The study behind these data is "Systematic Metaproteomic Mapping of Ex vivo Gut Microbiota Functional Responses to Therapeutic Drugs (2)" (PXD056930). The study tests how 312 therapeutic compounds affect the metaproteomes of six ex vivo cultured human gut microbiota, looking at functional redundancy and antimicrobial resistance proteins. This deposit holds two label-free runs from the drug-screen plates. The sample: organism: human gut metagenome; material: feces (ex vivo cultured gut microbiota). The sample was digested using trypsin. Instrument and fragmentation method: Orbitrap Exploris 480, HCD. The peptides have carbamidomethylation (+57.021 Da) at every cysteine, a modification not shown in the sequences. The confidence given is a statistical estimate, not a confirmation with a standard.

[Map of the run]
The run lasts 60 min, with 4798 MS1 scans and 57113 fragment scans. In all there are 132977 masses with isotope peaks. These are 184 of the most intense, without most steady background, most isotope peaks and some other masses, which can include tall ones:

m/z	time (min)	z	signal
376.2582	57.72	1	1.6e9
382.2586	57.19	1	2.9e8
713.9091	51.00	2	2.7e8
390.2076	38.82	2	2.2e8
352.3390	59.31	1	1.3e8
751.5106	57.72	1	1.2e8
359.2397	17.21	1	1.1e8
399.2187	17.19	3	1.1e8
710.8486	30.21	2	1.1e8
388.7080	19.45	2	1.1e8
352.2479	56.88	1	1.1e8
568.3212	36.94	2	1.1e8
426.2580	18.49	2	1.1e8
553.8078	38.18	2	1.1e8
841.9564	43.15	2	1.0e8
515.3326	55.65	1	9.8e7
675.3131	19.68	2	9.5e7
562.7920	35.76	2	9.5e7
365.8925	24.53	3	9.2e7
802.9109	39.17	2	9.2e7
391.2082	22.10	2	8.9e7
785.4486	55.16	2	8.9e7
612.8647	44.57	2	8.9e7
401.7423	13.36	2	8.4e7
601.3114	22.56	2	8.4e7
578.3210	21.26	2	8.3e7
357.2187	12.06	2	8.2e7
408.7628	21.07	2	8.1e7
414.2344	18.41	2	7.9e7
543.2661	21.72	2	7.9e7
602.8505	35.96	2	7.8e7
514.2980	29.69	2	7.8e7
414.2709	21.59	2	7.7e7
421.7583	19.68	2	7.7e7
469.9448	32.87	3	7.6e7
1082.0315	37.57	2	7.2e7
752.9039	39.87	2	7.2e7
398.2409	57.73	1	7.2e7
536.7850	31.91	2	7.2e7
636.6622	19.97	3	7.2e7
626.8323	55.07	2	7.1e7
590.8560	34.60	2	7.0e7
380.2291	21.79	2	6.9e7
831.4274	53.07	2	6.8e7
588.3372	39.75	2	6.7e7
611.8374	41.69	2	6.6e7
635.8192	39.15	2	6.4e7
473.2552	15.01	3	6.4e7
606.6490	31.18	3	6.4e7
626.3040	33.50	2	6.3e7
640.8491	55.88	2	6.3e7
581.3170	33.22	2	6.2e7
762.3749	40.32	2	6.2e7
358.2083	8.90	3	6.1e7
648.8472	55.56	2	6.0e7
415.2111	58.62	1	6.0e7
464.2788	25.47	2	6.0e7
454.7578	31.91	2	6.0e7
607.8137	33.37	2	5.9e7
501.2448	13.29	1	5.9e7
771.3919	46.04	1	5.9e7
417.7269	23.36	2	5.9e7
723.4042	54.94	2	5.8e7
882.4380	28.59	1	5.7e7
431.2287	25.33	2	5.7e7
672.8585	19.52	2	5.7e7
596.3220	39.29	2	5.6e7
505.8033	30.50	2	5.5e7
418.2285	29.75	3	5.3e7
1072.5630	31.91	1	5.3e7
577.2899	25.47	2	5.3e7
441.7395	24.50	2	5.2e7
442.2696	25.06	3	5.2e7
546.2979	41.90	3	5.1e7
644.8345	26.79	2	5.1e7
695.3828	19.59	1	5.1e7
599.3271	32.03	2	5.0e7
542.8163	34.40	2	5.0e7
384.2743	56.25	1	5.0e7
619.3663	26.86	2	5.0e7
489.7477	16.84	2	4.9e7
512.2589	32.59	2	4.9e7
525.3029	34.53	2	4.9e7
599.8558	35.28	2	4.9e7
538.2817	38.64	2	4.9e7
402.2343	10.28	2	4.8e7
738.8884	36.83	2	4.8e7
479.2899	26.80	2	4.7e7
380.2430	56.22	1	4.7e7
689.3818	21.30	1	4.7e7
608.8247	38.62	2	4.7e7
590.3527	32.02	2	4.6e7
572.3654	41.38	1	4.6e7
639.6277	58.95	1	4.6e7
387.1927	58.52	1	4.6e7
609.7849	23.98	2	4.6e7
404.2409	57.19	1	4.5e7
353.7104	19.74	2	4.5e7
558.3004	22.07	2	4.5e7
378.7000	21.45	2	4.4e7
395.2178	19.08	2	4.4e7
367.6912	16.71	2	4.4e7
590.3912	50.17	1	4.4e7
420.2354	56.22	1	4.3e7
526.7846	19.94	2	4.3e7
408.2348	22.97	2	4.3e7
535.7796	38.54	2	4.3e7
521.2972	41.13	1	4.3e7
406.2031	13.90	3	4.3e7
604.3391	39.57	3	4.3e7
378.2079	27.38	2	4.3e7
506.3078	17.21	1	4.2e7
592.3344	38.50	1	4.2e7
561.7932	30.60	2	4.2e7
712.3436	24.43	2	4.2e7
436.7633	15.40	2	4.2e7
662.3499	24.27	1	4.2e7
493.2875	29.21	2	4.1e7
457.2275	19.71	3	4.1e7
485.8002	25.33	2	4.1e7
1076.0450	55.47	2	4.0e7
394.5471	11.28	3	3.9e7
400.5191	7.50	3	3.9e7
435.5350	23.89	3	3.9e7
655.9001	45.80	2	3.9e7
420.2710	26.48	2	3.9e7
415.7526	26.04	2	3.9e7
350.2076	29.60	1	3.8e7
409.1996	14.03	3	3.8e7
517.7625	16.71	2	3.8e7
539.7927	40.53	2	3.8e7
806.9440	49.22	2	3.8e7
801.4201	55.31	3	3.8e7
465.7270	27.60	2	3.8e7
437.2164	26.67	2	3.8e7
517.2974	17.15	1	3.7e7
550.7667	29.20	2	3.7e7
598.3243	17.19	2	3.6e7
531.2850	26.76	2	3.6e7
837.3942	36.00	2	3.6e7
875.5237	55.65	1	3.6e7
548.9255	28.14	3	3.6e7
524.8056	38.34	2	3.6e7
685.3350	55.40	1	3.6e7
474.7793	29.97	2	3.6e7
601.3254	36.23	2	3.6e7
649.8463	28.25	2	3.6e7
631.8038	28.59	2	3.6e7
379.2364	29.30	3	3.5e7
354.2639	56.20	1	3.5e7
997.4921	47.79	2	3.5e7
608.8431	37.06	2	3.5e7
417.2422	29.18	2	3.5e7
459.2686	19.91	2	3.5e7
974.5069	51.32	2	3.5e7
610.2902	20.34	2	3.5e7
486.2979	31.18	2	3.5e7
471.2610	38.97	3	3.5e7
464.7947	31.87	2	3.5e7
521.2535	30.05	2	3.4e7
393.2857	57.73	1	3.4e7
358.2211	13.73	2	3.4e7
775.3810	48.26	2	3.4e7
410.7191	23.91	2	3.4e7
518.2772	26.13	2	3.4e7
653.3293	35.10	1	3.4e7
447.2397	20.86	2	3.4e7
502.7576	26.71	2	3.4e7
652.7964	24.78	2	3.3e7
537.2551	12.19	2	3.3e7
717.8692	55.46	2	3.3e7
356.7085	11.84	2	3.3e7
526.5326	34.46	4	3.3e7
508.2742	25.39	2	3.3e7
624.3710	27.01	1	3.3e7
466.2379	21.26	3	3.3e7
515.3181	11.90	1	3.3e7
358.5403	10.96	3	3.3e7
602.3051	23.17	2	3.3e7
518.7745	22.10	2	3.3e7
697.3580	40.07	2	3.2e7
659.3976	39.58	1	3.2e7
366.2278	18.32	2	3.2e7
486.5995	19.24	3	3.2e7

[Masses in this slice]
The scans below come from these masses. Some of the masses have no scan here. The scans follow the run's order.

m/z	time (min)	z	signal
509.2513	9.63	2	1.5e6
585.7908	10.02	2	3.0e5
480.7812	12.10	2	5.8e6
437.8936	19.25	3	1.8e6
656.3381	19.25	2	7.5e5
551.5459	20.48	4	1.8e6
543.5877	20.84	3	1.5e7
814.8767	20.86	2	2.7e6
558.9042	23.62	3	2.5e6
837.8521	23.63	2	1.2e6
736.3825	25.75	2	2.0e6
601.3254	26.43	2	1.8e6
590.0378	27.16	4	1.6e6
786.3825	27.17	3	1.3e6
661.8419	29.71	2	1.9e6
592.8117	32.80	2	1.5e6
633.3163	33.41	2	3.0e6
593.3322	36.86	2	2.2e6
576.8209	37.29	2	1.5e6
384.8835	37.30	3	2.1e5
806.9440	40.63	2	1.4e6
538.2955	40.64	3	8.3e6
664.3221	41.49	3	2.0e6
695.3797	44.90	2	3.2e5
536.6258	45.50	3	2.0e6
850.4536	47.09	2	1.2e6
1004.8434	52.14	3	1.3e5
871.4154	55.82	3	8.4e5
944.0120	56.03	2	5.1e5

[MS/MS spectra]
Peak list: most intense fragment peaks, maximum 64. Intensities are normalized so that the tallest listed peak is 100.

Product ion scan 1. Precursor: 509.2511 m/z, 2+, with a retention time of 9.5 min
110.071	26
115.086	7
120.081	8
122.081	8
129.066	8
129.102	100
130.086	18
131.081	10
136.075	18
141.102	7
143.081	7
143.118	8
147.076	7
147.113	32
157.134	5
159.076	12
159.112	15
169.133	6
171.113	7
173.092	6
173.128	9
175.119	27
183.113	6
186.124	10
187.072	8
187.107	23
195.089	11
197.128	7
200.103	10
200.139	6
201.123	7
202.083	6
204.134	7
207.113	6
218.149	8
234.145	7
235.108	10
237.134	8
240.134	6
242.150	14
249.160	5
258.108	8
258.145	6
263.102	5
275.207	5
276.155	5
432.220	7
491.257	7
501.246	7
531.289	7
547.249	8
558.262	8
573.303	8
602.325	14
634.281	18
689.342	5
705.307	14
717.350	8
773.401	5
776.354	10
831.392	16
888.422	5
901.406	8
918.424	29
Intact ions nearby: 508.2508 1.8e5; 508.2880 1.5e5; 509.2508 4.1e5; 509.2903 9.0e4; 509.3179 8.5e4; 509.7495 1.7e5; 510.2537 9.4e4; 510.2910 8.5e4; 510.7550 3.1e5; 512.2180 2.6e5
Marked peaks:
y1 +R: 175.119
y4 +GEA: 432.220
y5 +N[+0.9840]: 547.249
y6 +S: 634.281
y8 +AA: 776.354
b2 +AG: 129.066
b3 +L: 242.150
Proposed peptide: AGLAASN[+0.9840]GEAR
Confidence in the match: good
Next best: none close

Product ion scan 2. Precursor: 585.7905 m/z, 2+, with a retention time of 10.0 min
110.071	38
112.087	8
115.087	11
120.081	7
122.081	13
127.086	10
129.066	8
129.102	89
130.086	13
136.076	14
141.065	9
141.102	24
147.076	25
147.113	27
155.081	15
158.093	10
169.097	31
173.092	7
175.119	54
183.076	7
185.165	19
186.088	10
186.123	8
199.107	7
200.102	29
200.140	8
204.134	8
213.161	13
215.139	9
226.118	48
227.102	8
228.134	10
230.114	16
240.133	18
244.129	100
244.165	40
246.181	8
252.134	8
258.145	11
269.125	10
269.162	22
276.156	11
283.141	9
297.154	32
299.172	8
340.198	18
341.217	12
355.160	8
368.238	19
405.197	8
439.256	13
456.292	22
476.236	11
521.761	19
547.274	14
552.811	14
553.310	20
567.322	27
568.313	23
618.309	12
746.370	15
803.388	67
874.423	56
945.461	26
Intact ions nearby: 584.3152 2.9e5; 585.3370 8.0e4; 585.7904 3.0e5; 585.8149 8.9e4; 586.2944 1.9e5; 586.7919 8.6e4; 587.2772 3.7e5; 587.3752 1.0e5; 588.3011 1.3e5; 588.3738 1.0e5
Marked peaks:
y1 +K: 147.113
y2 +E: 276.156
y3 +E: 405.197
y4 +A: 476.236
y5 +A: 547.274
y6 +A: 618.309
y10: 874.423
y11 +A: 945.461
b2 +GP: 155.081
b3 +A: 226.118
b4 +A: 297.154
y1-H2O: 129.102
y1-NH3: 130.086
y2-H2O: 258.145
a2: 127.086
a4: 269.162
int. AGG: 186.088
int. AAG: 200.102
int. PAA: 240.133
Proposed peptide: GPAAGGAAAAAEEK
Confidence in the match: firm
Next best: none close

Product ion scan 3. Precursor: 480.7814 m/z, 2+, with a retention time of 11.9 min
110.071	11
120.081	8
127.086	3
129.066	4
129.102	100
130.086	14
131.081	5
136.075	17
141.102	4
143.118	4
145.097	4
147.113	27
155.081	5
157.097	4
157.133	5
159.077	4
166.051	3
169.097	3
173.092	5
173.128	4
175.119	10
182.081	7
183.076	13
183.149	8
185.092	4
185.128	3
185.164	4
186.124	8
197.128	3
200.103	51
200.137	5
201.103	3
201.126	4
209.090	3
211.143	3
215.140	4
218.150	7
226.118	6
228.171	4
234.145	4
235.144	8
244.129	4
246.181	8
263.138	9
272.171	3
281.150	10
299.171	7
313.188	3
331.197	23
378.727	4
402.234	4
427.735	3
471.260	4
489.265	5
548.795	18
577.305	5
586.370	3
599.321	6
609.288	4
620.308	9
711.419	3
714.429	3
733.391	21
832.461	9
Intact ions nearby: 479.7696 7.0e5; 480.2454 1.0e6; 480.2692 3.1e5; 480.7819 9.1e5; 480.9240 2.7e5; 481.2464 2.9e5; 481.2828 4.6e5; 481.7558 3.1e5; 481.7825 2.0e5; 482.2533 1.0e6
Marked peaks:
y1 +K: 147.113
y2 +S: 234.145
y3 +P: 331.197
y4 +A: 402.234
y5 +S: 489.265
y6 +M: 620.308
y7 +I: 733.391
y8 +V: 832.461
b2 +KV: 228.171
y1-H2O: 129.102
y1-NH3: 130.086
y3-H2O: 313.188
y5-H2O: 471.260
b2-NH3: 211.143
Proposed peptide: KVIMSAPSK
Confidence in the match: firm
Next best: none close

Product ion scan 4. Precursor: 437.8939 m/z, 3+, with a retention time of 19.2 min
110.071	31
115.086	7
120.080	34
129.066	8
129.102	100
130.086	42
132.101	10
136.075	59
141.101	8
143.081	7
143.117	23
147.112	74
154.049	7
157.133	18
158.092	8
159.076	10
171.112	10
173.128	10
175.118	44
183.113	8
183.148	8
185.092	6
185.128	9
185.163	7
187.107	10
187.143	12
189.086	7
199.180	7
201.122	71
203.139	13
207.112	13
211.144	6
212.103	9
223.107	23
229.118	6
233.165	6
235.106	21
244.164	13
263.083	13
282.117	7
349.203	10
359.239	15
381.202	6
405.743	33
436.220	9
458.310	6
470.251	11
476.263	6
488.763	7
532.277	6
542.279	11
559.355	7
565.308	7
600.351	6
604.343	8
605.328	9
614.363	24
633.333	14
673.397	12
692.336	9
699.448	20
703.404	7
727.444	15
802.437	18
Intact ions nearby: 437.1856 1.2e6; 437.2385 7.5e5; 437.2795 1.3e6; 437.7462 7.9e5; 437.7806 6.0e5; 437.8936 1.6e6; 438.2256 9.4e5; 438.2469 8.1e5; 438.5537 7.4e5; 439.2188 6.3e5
Marked peaks:
y1 +R: 175.118
y3 +LA: 359.239
y4 +V: 458.310
y5 +T: 559.355
y6 +N: 673.397
y7 +E: 802.437
y8++ +H: 470.251
y10++ +GS: 542.279
b2 +DL: 229.118
y1-NH3: 158.092
a2: 201.122
int. GSH: 282.117
imm(H): 110.071
Proposed peptide: DLGSHENTVLAR
Confidence in the match: firm
Next best: none close

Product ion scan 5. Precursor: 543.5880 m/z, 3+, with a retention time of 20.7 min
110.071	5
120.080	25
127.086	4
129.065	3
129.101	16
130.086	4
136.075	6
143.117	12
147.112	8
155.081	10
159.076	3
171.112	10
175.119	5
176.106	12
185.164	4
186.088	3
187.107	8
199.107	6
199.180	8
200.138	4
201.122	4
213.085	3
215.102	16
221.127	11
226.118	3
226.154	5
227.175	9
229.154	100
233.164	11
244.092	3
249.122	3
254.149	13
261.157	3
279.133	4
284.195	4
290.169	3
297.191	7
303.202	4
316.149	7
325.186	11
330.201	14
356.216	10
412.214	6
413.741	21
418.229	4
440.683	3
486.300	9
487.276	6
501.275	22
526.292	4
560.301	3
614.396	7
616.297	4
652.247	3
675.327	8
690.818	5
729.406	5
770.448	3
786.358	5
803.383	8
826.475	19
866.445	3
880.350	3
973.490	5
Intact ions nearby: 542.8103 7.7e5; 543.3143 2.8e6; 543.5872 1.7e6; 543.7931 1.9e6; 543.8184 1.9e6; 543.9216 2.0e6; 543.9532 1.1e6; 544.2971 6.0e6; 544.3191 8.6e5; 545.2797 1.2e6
Marked peaks:
y1 +R: 175.119
y5: 501.275
y6 +D: 616.297
y8 +HI: 866.445
y12++: 690.818
b2 +FT: 249.122
a2: 221.127
imm(H): 110.071
imm(F): 120.080
Proposed peptide: FTPEQCHIDPATGR
Confidence in the match: good
Next best: none close

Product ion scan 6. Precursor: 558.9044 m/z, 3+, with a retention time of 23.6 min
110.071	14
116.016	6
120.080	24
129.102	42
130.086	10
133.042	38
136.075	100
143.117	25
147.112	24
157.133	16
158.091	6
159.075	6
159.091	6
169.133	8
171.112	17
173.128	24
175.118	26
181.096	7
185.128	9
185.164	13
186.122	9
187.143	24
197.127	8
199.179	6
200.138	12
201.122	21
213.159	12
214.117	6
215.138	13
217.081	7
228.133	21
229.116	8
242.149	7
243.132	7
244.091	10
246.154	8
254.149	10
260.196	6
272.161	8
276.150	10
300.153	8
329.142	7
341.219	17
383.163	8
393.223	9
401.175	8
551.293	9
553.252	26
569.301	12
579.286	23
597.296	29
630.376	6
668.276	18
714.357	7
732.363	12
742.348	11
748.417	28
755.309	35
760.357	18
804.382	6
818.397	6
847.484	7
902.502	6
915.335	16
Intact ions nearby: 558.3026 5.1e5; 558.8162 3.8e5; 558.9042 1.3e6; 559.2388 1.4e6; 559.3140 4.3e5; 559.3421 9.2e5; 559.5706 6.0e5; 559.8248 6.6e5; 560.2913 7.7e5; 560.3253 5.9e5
Marked peaks:
y1 +R: 175.118
y2 +A: 246.154
y3 +F: 393.223
y4 +C: 553.252
y5 +D: 668.276
y6 +S: 755.309
y7 +C: 915.335
b3 +EDR: 401.175
b5 +PV: 597.296
b6 +Y: 760.357
y1-NH3: 158.091
b3-H2O: 383.163
b5-H2O: 579.286
b6-H2O: 742.348
a2: 217.081
a5: 569.301
a6: 732.363
imm(F): 120.080
imm(C(cam)): 133.042
imm(Y): 136.075
Proposed peptide: EDRPVYCSDCFAR
Confidence in the match: firm
Next best: none close

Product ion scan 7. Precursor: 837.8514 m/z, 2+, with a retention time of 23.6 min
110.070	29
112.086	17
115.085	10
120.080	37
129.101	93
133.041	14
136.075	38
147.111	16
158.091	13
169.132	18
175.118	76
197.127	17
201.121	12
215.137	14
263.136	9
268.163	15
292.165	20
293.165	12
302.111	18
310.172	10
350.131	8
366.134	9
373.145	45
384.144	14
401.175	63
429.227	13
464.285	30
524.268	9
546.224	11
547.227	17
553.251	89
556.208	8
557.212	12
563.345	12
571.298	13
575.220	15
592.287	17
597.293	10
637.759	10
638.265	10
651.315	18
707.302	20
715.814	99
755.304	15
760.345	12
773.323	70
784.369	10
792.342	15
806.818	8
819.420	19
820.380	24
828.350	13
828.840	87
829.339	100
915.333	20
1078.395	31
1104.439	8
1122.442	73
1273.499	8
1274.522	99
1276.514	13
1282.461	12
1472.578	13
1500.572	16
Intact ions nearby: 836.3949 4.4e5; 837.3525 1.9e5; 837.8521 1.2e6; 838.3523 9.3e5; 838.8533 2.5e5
The same neutral mass as scan 6, at another charge and at about the same time. Recurring here: that scan's b3, b5, b6, y1, y4, y6 and y7.
Marked peaks:
y1 +R: 175.118
y4 +CFA: 553.251
y6 +SD: 755.304
y7 +C: 915.333
y8 +Y: 1078.395
y10 +PV: 1274.522
y10++: 637.759
y11++ +R: 715.814
y12++ +D: 773.323
b3 +EDR: 401.175
b5 +PV: 597.293
b6 +Y: 760.345
b9 +CSD: 1122.442
b10 +C: 1282.461
b12 +FA: 1500.572
y1-NH3: 158.091
y11-NH3++: 707.302
b3-NH3: 384.144
b9-H2O: 1104.439
a12: 1472.578
precursor-H2O++: 828.840
precursor-NH3++: 829.339
int. PV-CO: 169.132
int. PV: 197.127
int. VY: 263.136
imm(R-NH3): 112.086
imm(F): 120.080
imm(C(cam)): 133.041
imm(Y): 136.075
y10++ 13C: 638.265
Proposed peptide: EDRPVYCSDCFAR
Confidence in the match: firm
Next best: none close

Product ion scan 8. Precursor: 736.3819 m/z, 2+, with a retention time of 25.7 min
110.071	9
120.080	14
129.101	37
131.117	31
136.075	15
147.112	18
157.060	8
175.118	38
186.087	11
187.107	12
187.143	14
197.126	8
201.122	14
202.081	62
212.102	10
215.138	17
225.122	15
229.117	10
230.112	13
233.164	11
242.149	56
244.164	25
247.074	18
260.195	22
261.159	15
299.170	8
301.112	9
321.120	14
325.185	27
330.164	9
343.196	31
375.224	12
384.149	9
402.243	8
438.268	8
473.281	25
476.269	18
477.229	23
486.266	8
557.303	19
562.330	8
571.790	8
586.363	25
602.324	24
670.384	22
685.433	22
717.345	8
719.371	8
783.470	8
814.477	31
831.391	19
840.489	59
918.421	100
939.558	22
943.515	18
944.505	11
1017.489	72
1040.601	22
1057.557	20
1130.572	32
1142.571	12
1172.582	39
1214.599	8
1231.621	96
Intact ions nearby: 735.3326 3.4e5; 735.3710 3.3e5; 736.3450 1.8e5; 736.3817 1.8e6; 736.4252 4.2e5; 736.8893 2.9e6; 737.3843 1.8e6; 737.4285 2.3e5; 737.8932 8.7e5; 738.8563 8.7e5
Marked peaks:
y1 +K: 147.112
y2 +P: 244.164
y4 +NQ: 486.266
y5 +A: 557.303
y6 +I: 670.384
y7 +I: 783.470
y8 +G: 840.489
y9 +V: 939.558
y10 +T: 1040.601
b2 +MD: 247.074
y1-H2O: 129.101
Proposed peptide: MDGQTVGIIANQPK
Confidence in the match: firm
Next best: none close

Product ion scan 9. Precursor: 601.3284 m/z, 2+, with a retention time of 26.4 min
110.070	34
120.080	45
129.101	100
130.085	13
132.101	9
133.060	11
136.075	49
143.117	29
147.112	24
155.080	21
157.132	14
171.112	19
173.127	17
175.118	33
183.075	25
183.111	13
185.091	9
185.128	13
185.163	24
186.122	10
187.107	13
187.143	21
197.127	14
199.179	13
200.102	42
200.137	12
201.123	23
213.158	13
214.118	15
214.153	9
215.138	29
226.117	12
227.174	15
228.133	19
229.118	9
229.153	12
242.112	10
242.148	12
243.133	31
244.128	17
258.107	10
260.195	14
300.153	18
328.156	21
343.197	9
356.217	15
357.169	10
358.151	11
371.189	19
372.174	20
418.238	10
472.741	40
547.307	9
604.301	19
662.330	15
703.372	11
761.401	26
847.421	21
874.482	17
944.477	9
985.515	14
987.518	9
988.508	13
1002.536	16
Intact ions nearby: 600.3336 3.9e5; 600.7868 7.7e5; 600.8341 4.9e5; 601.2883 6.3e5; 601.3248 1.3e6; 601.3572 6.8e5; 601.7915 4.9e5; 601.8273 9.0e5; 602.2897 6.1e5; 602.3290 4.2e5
Marked peaks:
y1 +L: 132.101
y2 +K: 260.195
y5 +ATD: 547.307
y6 +D: 662.330
y7 +V: 761.401
y8 +I: 874.482
y9 +Q: 1002.536
b2 +AQ: 200.102
b3 +Q: 328.156
y9-NH3: 985.515
b2-NH3: 183.075
Proposed peptide: AQQIVDATDKL
Confidence in the match: firm
Next best: none close

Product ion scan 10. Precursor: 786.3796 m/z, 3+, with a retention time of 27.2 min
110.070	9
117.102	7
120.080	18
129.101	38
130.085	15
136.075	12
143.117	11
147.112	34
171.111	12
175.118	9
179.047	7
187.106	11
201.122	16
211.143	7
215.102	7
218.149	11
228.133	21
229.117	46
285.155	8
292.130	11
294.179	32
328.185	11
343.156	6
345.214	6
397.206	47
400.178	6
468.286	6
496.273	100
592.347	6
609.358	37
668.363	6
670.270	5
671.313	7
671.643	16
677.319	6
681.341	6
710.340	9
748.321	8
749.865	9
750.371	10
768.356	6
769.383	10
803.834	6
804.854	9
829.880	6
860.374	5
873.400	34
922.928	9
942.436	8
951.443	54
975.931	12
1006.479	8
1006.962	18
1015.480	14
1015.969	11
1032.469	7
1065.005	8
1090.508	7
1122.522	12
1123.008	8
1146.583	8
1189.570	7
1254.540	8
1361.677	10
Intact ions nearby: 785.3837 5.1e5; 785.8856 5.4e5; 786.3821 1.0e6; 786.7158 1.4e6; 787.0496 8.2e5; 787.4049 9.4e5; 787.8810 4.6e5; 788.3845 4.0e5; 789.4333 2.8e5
Marked peaks:
y1 +K: 147.112
y2 +F: 294.179
y5 +NAI: 592.347
y10: 1146.583
y13 +GSA: 1361.677
y13++: 681.341
y14++ +H: 749.865
y15++ +C: 829.880
y16++ +S: 873.400
y17++ +V: 922.928
y18++ +G: 951.443
y19++ +Q: 1015.480
y19+++: 677.319
y20++ +V: 1065.005
y20+++: 710.340
y21++ +D: 1122.522
b2 +ID: 229.117
b3 +V: 328.185
b19++: 975.931
b20++ +I: 1032.469
y1-H2O: 129.101
y1-NH3: 130.085
y18-H2O++: 942.436
y19-H2O++: 1006.479
y19-NH3++: 1006.962
a2: 201.122
int. VS: 187.106
int. DV: 215.102
int. VQ: 228.133
int. VQG: 285.155
int. DVQ: 343.156
int. DVQG: 400.178
imm(H): 110.070
imm(F): 120.080
y14++ 13C: 750.371
Proposed peptide: IDVQGVSCHGSAPERGDNAIFK
Confidence in the match: firm
Next best: none close

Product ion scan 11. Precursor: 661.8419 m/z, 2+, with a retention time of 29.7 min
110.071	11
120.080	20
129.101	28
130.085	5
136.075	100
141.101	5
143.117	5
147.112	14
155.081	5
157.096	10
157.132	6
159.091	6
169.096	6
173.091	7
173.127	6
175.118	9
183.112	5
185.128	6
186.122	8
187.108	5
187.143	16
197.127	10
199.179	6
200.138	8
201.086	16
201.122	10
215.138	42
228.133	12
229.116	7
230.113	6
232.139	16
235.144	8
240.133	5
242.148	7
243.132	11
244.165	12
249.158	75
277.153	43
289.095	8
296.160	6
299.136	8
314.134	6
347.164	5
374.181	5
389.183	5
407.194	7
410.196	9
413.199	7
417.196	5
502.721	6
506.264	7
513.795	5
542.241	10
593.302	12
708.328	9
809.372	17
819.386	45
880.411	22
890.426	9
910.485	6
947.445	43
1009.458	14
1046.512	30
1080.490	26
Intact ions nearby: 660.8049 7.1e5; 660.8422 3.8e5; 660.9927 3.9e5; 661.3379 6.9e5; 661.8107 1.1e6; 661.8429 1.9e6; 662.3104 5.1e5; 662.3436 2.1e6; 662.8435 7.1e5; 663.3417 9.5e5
Marked peaks:
y1 +K: 147.112
y3 +EM: 407.194
y4 +V: 506.264
y7 +PSE: 819.386
y7++: 410.196
y8 +A: 890.426
y9 +G: 947.445
y10 +V: 1046.512
b2 +LY: 277.153
y1-H2O: 129.101
y1-NH3: 130.085
y3-H2O: 389.183
a2: 249.158
int. AP-CO: 141.101
int. VG: 157.096
int. AP: 169.096
int. EV-CO: 201.122
int. VGA: 228.133
int. EV: 229.116
int. PSE: 314.134
int. PSEV: 413.199
int. PSEVE: 542.241
imm(Y): 136.075
Proposed peptide: LYVGAPSEVEMK
Confidence in the match: good
Next best: none close

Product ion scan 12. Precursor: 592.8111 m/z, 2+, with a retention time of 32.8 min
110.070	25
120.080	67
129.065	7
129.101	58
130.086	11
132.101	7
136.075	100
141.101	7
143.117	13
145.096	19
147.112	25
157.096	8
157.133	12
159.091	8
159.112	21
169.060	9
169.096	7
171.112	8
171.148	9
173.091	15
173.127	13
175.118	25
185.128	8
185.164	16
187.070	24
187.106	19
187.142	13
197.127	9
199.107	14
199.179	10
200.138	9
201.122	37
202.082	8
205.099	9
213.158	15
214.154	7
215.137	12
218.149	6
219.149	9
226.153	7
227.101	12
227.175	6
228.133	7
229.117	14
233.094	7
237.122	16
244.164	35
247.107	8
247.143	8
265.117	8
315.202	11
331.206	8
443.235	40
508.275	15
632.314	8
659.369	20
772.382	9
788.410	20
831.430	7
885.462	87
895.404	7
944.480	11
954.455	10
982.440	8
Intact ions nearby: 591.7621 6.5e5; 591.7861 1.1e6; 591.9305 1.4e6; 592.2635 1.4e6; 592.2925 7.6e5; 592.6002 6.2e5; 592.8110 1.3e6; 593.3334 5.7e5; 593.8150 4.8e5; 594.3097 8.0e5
Marked peaks:
y1 +R: 175.118
y5: 659.369
y6 +E: 788.410
y7 +P: 885.462
y7++: 443.235
b2 +EG: 187.070
b2-H2O: 169.060
Proposed peptide: EGIPEEEILR
Confidence in the match: firm
Next best: none close

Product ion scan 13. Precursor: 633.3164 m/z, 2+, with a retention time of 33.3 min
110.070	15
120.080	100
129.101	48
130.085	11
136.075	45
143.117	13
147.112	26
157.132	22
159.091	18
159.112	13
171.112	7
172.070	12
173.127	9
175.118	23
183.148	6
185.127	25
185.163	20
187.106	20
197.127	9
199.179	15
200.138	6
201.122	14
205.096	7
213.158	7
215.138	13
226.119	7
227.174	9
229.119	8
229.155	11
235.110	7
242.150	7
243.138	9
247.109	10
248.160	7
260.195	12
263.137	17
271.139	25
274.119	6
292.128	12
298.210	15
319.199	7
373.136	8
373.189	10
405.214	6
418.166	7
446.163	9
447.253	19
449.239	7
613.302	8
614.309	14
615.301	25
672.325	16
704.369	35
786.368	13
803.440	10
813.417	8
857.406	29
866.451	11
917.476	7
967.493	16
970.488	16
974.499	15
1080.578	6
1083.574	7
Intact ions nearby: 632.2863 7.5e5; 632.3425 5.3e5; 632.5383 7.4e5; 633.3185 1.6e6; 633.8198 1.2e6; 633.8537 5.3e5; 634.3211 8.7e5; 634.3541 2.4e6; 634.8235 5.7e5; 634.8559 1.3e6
Marked peaks:
y1 +K: 147.112
y2 +T: 248.160
y3 +A: 319.199
y5 +GA: 447.253
y7 +AW: 704.369
y8 +V: 803.440
y9 +N: 917.476
y10 +G: 974.499
b3 +SGF: 292.128
y1-H2O: 129.101
y1-NH3: 130.085
b3-H2O: 274.119
b5-NH3: 446.163
int. GNV: 271.139
imm(F): 120.080
imm(W): 159.091
Proposed peptide: SGFGNVAWGAATK
Confidence in the match: firm
Next best: none close

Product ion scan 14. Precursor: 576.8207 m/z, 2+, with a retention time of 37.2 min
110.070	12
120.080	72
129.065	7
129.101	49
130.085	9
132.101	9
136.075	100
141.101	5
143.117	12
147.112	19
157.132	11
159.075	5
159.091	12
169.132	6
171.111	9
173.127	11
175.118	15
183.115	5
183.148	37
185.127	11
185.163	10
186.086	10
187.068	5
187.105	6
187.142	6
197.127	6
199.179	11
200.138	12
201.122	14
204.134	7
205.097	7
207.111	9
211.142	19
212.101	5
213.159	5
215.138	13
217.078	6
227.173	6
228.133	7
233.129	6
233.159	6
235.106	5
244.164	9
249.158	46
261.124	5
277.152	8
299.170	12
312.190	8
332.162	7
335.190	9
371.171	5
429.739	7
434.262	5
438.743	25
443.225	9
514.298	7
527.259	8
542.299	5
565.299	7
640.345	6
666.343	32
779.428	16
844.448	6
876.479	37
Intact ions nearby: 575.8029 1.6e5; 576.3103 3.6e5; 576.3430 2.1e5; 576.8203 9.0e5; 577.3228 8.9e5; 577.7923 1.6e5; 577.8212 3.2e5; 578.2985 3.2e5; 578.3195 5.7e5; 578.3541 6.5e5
Marked peaks:
y1 +K: 147.112
y3 +TS: 335.190
y5 +MV: 565.299
y6 +T: 666.343
y7 +L: 779.428
y8 +P: 876.479
y8++: 438.743
b2 +LY: 277.152
y1-H2O: 129.101
y1-NH3: 130.085
y8-H2O++: 429.739
a2: 249.158
int. PLT: 312.190
int. TMV: 332.162
int. PLTM: 443.225
int. PLTMV: 542.299
imm(Y): 136.075
Proposed peptide: LYPLTMVTSK
Confidence in the match: firm
Next best: none close

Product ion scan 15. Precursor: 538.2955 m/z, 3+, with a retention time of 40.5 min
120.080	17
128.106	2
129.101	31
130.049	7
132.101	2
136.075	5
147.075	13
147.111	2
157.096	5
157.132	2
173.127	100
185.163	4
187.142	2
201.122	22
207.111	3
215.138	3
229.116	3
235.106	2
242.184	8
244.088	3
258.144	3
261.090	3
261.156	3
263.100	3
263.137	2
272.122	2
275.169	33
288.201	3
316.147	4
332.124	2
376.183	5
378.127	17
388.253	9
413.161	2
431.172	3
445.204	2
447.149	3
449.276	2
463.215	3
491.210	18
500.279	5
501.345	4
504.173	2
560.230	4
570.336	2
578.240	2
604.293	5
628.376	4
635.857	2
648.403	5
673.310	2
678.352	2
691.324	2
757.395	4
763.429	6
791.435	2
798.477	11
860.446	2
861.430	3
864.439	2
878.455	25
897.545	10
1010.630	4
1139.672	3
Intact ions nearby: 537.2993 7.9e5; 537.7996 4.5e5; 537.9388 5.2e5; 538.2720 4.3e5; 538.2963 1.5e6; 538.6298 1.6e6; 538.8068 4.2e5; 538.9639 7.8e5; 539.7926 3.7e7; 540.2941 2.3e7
Marked peaks:
y1 +L: 132.101
y2 +R: 288.201
y4 +PD: 500.279
y5 +K: 628.376
y7 +GI: 798.477
y8 +V: 897.545
y8++: 449.276
y9 +I: 1010.630
y10 +E: 1139.672
y10++: 570.336
y11++ +M: 635.857
y14++ +GDA: 757.395
b2 +VG: 157.096
b3 +D: 272.122
a2: 129.101
Proposed peptide: VGDAMEIVGIKPDRL
Confidence in the match: firm
Next best: none close

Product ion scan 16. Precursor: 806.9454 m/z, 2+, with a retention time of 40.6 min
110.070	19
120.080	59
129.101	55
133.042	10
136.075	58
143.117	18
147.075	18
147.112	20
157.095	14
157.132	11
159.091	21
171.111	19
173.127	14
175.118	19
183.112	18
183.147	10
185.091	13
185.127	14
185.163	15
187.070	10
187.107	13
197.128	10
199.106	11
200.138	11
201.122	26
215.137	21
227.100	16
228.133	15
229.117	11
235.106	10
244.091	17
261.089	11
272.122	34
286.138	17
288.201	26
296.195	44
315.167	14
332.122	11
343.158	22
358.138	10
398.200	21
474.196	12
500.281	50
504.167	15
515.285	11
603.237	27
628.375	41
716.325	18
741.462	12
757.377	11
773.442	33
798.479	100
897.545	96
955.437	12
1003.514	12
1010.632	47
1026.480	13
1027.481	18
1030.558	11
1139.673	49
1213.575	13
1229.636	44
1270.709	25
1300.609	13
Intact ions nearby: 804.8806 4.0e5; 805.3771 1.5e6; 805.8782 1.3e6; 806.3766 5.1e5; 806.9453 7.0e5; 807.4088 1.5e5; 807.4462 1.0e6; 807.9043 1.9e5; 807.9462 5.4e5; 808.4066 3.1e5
The same neutral mass as scan 15, at another charge and at about the same time. The peaks in common include scan 15's b3, y2, y4, y5, y7, y8, y9 and y10.
Marked peaks:
y2 +RL: 288.201
y4 +PD: 500.281
y5 +K: 628.375
y6 +I: 741.462
y7 +G: 798.479
y8 +V: 897.545
y9 +I: 1010.632
y10 +E: 1139.673
y11 +M: 1270.709
b2 +VG: 157.095
b3 +D: 272.122
b4 +A: 343.158
b5 +M: 474.196
b6 +E: 603.237
b7 +I: 716.325
a2: 129.101
a4: 315.167
int. GI-CO: 143.117
int. GI: 171.111
int. DA: 187.070
int. GDA: 244.091
int. ME: 261.089
int. AME: 332.122
Proposed peptide: VGDAMEIVGIKPDRL
Confidence in the match: firm
Next best: none close

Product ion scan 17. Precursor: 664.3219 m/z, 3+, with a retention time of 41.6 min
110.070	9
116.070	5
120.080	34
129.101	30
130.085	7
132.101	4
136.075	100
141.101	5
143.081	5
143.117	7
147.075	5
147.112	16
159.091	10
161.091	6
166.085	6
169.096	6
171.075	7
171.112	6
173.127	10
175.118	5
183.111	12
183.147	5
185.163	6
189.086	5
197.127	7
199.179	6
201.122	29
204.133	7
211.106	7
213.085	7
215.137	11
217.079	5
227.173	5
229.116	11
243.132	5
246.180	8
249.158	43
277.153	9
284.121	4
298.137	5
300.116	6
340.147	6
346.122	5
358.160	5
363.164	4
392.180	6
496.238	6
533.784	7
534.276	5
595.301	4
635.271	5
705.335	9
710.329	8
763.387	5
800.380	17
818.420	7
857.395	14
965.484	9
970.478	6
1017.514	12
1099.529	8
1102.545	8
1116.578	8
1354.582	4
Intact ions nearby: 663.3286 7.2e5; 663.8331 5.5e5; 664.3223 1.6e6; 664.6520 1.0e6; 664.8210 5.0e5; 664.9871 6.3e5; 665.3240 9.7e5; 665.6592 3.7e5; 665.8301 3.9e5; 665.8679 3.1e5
Marked peaks:
y1 +K: 147.112
y2 +V: 246.180
y7: 705.335
y8 +I: 818.420
y9 +F: 965.484
y10 +H: 1102.545
y15++: 800.380
b2 +YL: 277.153
b3 +D: 392.180
y1-H2O: 129.101
y1-NH3: 130.085
a2: 249.158
int. PA-CO: 141.101
int. PA: 169.096
int. IS-CO: 173.127
int. IS-H2O: 183.111
int. IS: 201.122
int. DP: 213.085
int. LD: 229.116
int. DPA: 284.121
int. PAE: 298.137
int. PAEAEH: 635.271
imm(H): 110.070
imm(F): 120.080
imm(Y): 136.075
Proposed peptide: YLDPAEAEHFISGEGEVK
Confidence in the match: good
Next best: none close

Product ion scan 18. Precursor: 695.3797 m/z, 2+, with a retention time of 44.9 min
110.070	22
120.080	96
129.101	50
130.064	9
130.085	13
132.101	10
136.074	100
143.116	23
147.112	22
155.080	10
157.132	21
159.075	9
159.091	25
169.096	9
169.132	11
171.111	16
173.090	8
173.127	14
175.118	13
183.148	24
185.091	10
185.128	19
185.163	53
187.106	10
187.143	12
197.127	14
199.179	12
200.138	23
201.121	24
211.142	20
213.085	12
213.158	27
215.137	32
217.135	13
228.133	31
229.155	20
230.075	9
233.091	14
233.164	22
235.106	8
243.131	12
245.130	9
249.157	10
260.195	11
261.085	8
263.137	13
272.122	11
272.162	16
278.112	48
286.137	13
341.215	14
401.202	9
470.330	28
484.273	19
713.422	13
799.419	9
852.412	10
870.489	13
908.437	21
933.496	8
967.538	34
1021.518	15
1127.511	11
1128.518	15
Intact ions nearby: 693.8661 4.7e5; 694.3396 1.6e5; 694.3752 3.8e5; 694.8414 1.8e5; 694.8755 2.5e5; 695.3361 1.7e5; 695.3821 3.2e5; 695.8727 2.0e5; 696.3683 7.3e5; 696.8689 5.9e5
Marked peaks: none made
Proposed peptide: no confident match

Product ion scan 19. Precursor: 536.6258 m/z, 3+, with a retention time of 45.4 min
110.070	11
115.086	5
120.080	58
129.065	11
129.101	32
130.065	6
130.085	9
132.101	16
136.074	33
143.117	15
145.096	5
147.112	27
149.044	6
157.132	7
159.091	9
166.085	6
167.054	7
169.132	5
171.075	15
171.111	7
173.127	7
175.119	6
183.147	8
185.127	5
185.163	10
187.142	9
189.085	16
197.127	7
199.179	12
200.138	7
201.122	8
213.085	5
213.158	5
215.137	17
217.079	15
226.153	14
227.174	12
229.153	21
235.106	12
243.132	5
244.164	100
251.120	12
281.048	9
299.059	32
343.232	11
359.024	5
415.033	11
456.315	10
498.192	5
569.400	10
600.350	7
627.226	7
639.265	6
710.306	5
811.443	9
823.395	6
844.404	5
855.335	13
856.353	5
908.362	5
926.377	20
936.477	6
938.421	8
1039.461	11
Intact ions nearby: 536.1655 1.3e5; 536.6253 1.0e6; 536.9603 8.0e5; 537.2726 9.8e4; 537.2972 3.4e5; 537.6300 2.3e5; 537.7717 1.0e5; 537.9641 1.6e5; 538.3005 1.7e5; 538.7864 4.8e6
Marked peaks:
y1 +K: 147.112
y2 +P: 244.164
y3 +V: 343.232
y4 +L: 456.315
y5 +L: 569.400
b2 +TD: 217.079
b5 +SGH: 498.192
b6 +E: 627.226
b8 +LD: 855.335
b9 +A: 926.377
b10 +L: 1039.461
y1-H2O: 129.101
y1-NH3: 130.085
y2-H2O: 226.153
b9-H2O: 908.362
a2: 189.085
imm(H): 110.070
Proposed peptide: TDSGHELDALLLVPK
Confidence in the match: firm
Next best: none close

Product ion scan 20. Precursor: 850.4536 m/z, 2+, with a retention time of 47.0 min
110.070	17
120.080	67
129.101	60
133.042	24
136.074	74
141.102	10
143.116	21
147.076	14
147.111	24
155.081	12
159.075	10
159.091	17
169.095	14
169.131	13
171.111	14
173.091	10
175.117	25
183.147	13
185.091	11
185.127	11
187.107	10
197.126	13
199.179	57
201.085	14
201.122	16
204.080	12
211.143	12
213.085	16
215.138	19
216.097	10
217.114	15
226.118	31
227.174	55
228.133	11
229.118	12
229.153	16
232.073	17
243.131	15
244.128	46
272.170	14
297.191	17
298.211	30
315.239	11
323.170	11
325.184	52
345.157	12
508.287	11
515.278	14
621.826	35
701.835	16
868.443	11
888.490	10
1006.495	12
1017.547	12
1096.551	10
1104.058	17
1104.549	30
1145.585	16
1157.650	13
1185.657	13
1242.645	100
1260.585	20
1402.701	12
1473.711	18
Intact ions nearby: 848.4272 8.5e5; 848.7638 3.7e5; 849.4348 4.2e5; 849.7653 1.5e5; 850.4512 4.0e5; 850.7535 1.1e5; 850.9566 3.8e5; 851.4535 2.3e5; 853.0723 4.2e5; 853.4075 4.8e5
Marked peaks:
y1 +K: 147.111
y8: 888.490
y9 +E: 1017.547
y11 +GA: 1145.585
y12 +P: 1242.645
y12++: 621.826
y13 +C: 1402.701
y13++: 701.835
y14 +A: 1473.711
b2 +LI: 227.174
b3 +A: 298.211
y1-H2O: 129.101
y2-H2O: 244.128
a2: 199.179
int. PGA: 226.118
int. IAC: 345.157
imm(C(cam)): 133.042
Proposed peptide: LIACPGAEELTGLIDK
Confidence in the match: good
Next best: none close

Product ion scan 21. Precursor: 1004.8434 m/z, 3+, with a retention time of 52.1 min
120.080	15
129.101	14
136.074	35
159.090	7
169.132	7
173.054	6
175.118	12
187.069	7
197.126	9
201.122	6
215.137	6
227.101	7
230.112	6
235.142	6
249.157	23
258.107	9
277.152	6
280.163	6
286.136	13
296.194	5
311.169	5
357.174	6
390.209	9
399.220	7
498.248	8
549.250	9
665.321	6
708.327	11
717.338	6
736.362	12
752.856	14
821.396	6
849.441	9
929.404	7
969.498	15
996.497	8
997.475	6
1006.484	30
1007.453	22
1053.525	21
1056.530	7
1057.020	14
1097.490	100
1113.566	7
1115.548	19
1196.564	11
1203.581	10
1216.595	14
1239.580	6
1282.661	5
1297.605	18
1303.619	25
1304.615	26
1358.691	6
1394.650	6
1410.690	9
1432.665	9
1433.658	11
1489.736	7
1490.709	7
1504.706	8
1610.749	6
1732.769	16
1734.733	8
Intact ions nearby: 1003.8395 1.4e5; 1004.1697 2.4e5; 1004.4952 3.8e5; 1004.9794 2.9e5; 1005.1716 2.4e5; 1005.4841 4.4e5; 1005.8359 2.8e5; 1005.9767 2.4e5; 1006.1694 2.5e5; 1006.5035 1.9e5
Marked peaks:
y1 +R: 175.118
y3 +SQ: 390.209
y7: 929.404
y9 +PA: 1097.490
y9++: 549.250
y10 +V: 1196.564
y11 +T: 1297.605
y12 +I: 1410.690
b19-H2O++: 996.497
imm(F): 120.080
imm(Y): 136.074
Proposed peptide: ETAENYLGHTAKNAVITVPAYFNDSQR via the M+3 peak
Confidence in the match: fair
Next best: ETAEN[+0.9840]YLGHTAKNAVITVPAYFNDSQR via the M+2 peak (speculative); ETAENYLGHTAKN[+0.9840]AVITVPAYFNDSQR via the M+2 peak (speculative)

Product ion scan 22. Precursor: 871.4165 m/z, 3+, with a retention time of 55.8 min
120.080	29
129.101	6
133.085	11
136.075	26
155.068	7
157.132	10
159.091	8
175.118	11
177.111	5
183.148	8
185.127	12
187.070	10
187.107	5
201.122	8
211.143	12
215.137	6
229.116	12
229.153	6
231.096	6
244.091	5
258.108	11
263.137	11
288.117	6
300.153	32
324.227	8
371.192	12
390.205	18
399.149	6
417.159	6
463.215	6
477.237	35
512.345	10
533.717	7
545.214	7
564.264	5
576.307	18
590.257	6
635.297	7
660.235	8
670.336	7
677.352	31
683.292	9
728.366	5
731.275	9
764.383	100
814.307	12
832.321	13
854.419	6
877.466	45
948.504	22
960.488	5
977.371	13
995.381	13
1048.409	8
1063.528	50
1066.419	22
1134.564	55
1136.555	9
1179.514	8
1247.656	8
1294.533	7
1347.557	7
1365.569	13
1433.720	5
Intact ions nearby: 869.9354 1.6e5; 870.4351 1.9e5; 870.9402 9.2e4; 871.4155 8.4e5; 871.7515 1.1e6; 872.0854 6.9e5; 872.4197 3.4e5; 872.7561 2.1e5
Marked peaks:
y1 +R: 175.118
y3 +SQ: 390.205
y4 +S: 477.237
y5 +V: 576.307
y6 +T: 677.352
y7 +S: 764.383
y8 +I: 877.466
y9 +A: 948.504
y10 +D: 1063.528
y11 +A: 1134.564
y12 +I: 1247.656
y14 +DA: 1433.720
b2 +AD: 187.070
b3 +T: 288.117
b4 +E: 417.159
b5 +Q: 545.214
b6 +D: 660.235
b7 +A: 731.275
b8 +T: 832.321
b9 +Y: 995.381
b10 +A: 1066.419
b11 +I: 1179.514
b12 +D: 1294.533
b13 +A: 1365.569
b4-H2O: 399.149
b8-H2O: 814.307
b9-H2O: 977.371
b10-H2O: 1048.409
b13-H2O: 1347.557
int. AI-CO: 157.132
int. AI: 185.127
int. VS: 187.107
int. IS: 201.122
int. ID: 229.116
int. TE: 231.096
int. QD: 244.091
int. EQ: 258.108
int. AID: 300.153
int. AIDA: 371.192
int. YAID: 463.215
imm(Y): 136.075
Proposed peptide: ADTEQDATYAIDAIADAISTVSSQR
Confidence in the match: firm
Next best: none close

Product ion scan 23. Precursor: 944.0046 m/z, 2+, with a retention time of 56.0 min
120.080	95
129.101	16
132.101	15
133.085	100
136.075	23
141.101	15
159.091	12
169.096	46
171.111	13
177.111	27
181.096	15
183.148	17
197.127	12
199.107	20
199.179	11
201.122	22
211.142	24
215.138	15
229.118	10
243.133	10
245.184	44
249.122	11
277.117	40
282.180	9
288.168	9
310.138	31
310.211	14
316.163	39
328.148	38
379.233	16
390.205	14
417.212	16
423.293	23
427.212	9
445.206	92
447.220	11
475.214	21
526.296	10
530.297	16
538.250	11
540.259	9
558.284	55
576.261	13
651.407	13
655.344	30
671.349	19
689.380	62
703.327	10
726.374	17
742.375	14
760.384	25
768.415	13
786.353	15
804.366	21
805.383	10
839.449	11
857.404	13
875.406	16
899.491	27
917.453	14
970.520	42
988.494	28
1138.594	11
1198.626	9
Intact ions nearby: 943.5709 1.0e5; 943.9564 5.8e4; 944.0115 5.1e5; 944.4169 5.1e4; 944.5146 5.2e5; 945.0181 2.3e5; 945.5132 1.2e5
Marked peaks:
y1 +I: 132.101
y2 +L: 245.184
y6: 689.380
b2 +DL: 229.118
b4 +PT: 427.212
b6 +EF: 703.327
b7 +T: 804.366
b8 +L: 917.453
b9 +A: 988.494
b11 +PL: 1198.626
b5-H2O: 538.250
b7-H2O: 786.353
a2: 201.122
int. LAP: 282.180
int. PTE-H2O: 310.138
int. PAF: 316.163
int. PTE: 328.148
int. APLP: 379.233
int. PAFE: 445.206
int. PTEF: 475.214
int. PLPAF: 526.296
int. PAFEL: 558.284
int. PTEFT: 576.261
int. PLPAFE: 655.344
imm(F): 120.080
Proposed peptide: DLPTEFTLAPLPAFELI
Confidence in the match: good
Next best: none close

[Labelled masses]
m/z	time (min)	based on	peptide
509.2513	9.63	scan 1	AGLAASN[+0.9840]GEAR
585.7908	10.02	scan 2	GPAAGGAAAAAEEK
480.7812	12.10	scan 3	KVIMSAPSK
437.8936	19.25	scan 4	DLGSHENTVLAR
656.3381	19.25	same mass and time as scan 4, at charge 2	DLGSHENTVLAR
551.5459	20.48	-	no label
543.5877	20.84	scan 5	FTPEQCHIDPATGR
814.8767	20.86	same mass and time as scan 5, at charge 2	FTPEQCHIDPATGR
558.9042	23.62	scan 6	EDRPVYCSDCFAR
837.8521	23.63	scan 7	EDRPVYCSDCFAR
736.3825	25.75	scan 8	MDGQTVGIIANQPK
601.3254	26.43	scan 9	AQQIVDATDKL
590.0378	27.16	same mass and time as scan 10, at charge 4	IDVQGVSCHGSAPERGDNAIFK
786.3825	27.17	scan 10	IDVQGVSCHGSAPERGDNAIFK
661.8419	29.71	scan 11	LYVGAPSEVEMK
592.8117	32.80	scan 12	EGIPEEEILR
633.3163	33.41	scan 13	SGFGNVAWGAATK
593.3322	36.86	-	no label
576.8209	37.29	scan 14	LYPLTMVTSK
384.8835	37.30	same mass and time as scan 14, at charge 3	LYPLTMVTSK
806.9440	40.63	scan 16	VGDAMEIVGIKPDRL
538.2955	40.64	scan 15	VGDAMEIVGIKPDRL
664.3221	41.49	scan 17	YLDPAEAEHFISGEGEVK
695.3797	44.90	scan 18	no label
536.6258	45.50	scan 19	TDSGHELDALLLVPK
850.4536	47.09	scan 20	LIACPGAEELTGLIDK
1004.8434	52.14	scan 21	ETAENYLGHTAKNAVITVPAYFNDSQR via the M+3 peak (uncertain)
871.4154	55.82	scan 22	ADTEQDATYAIDAIADAISTVSSQR
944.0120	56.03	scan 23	DLPTEFTLAPLPAFELI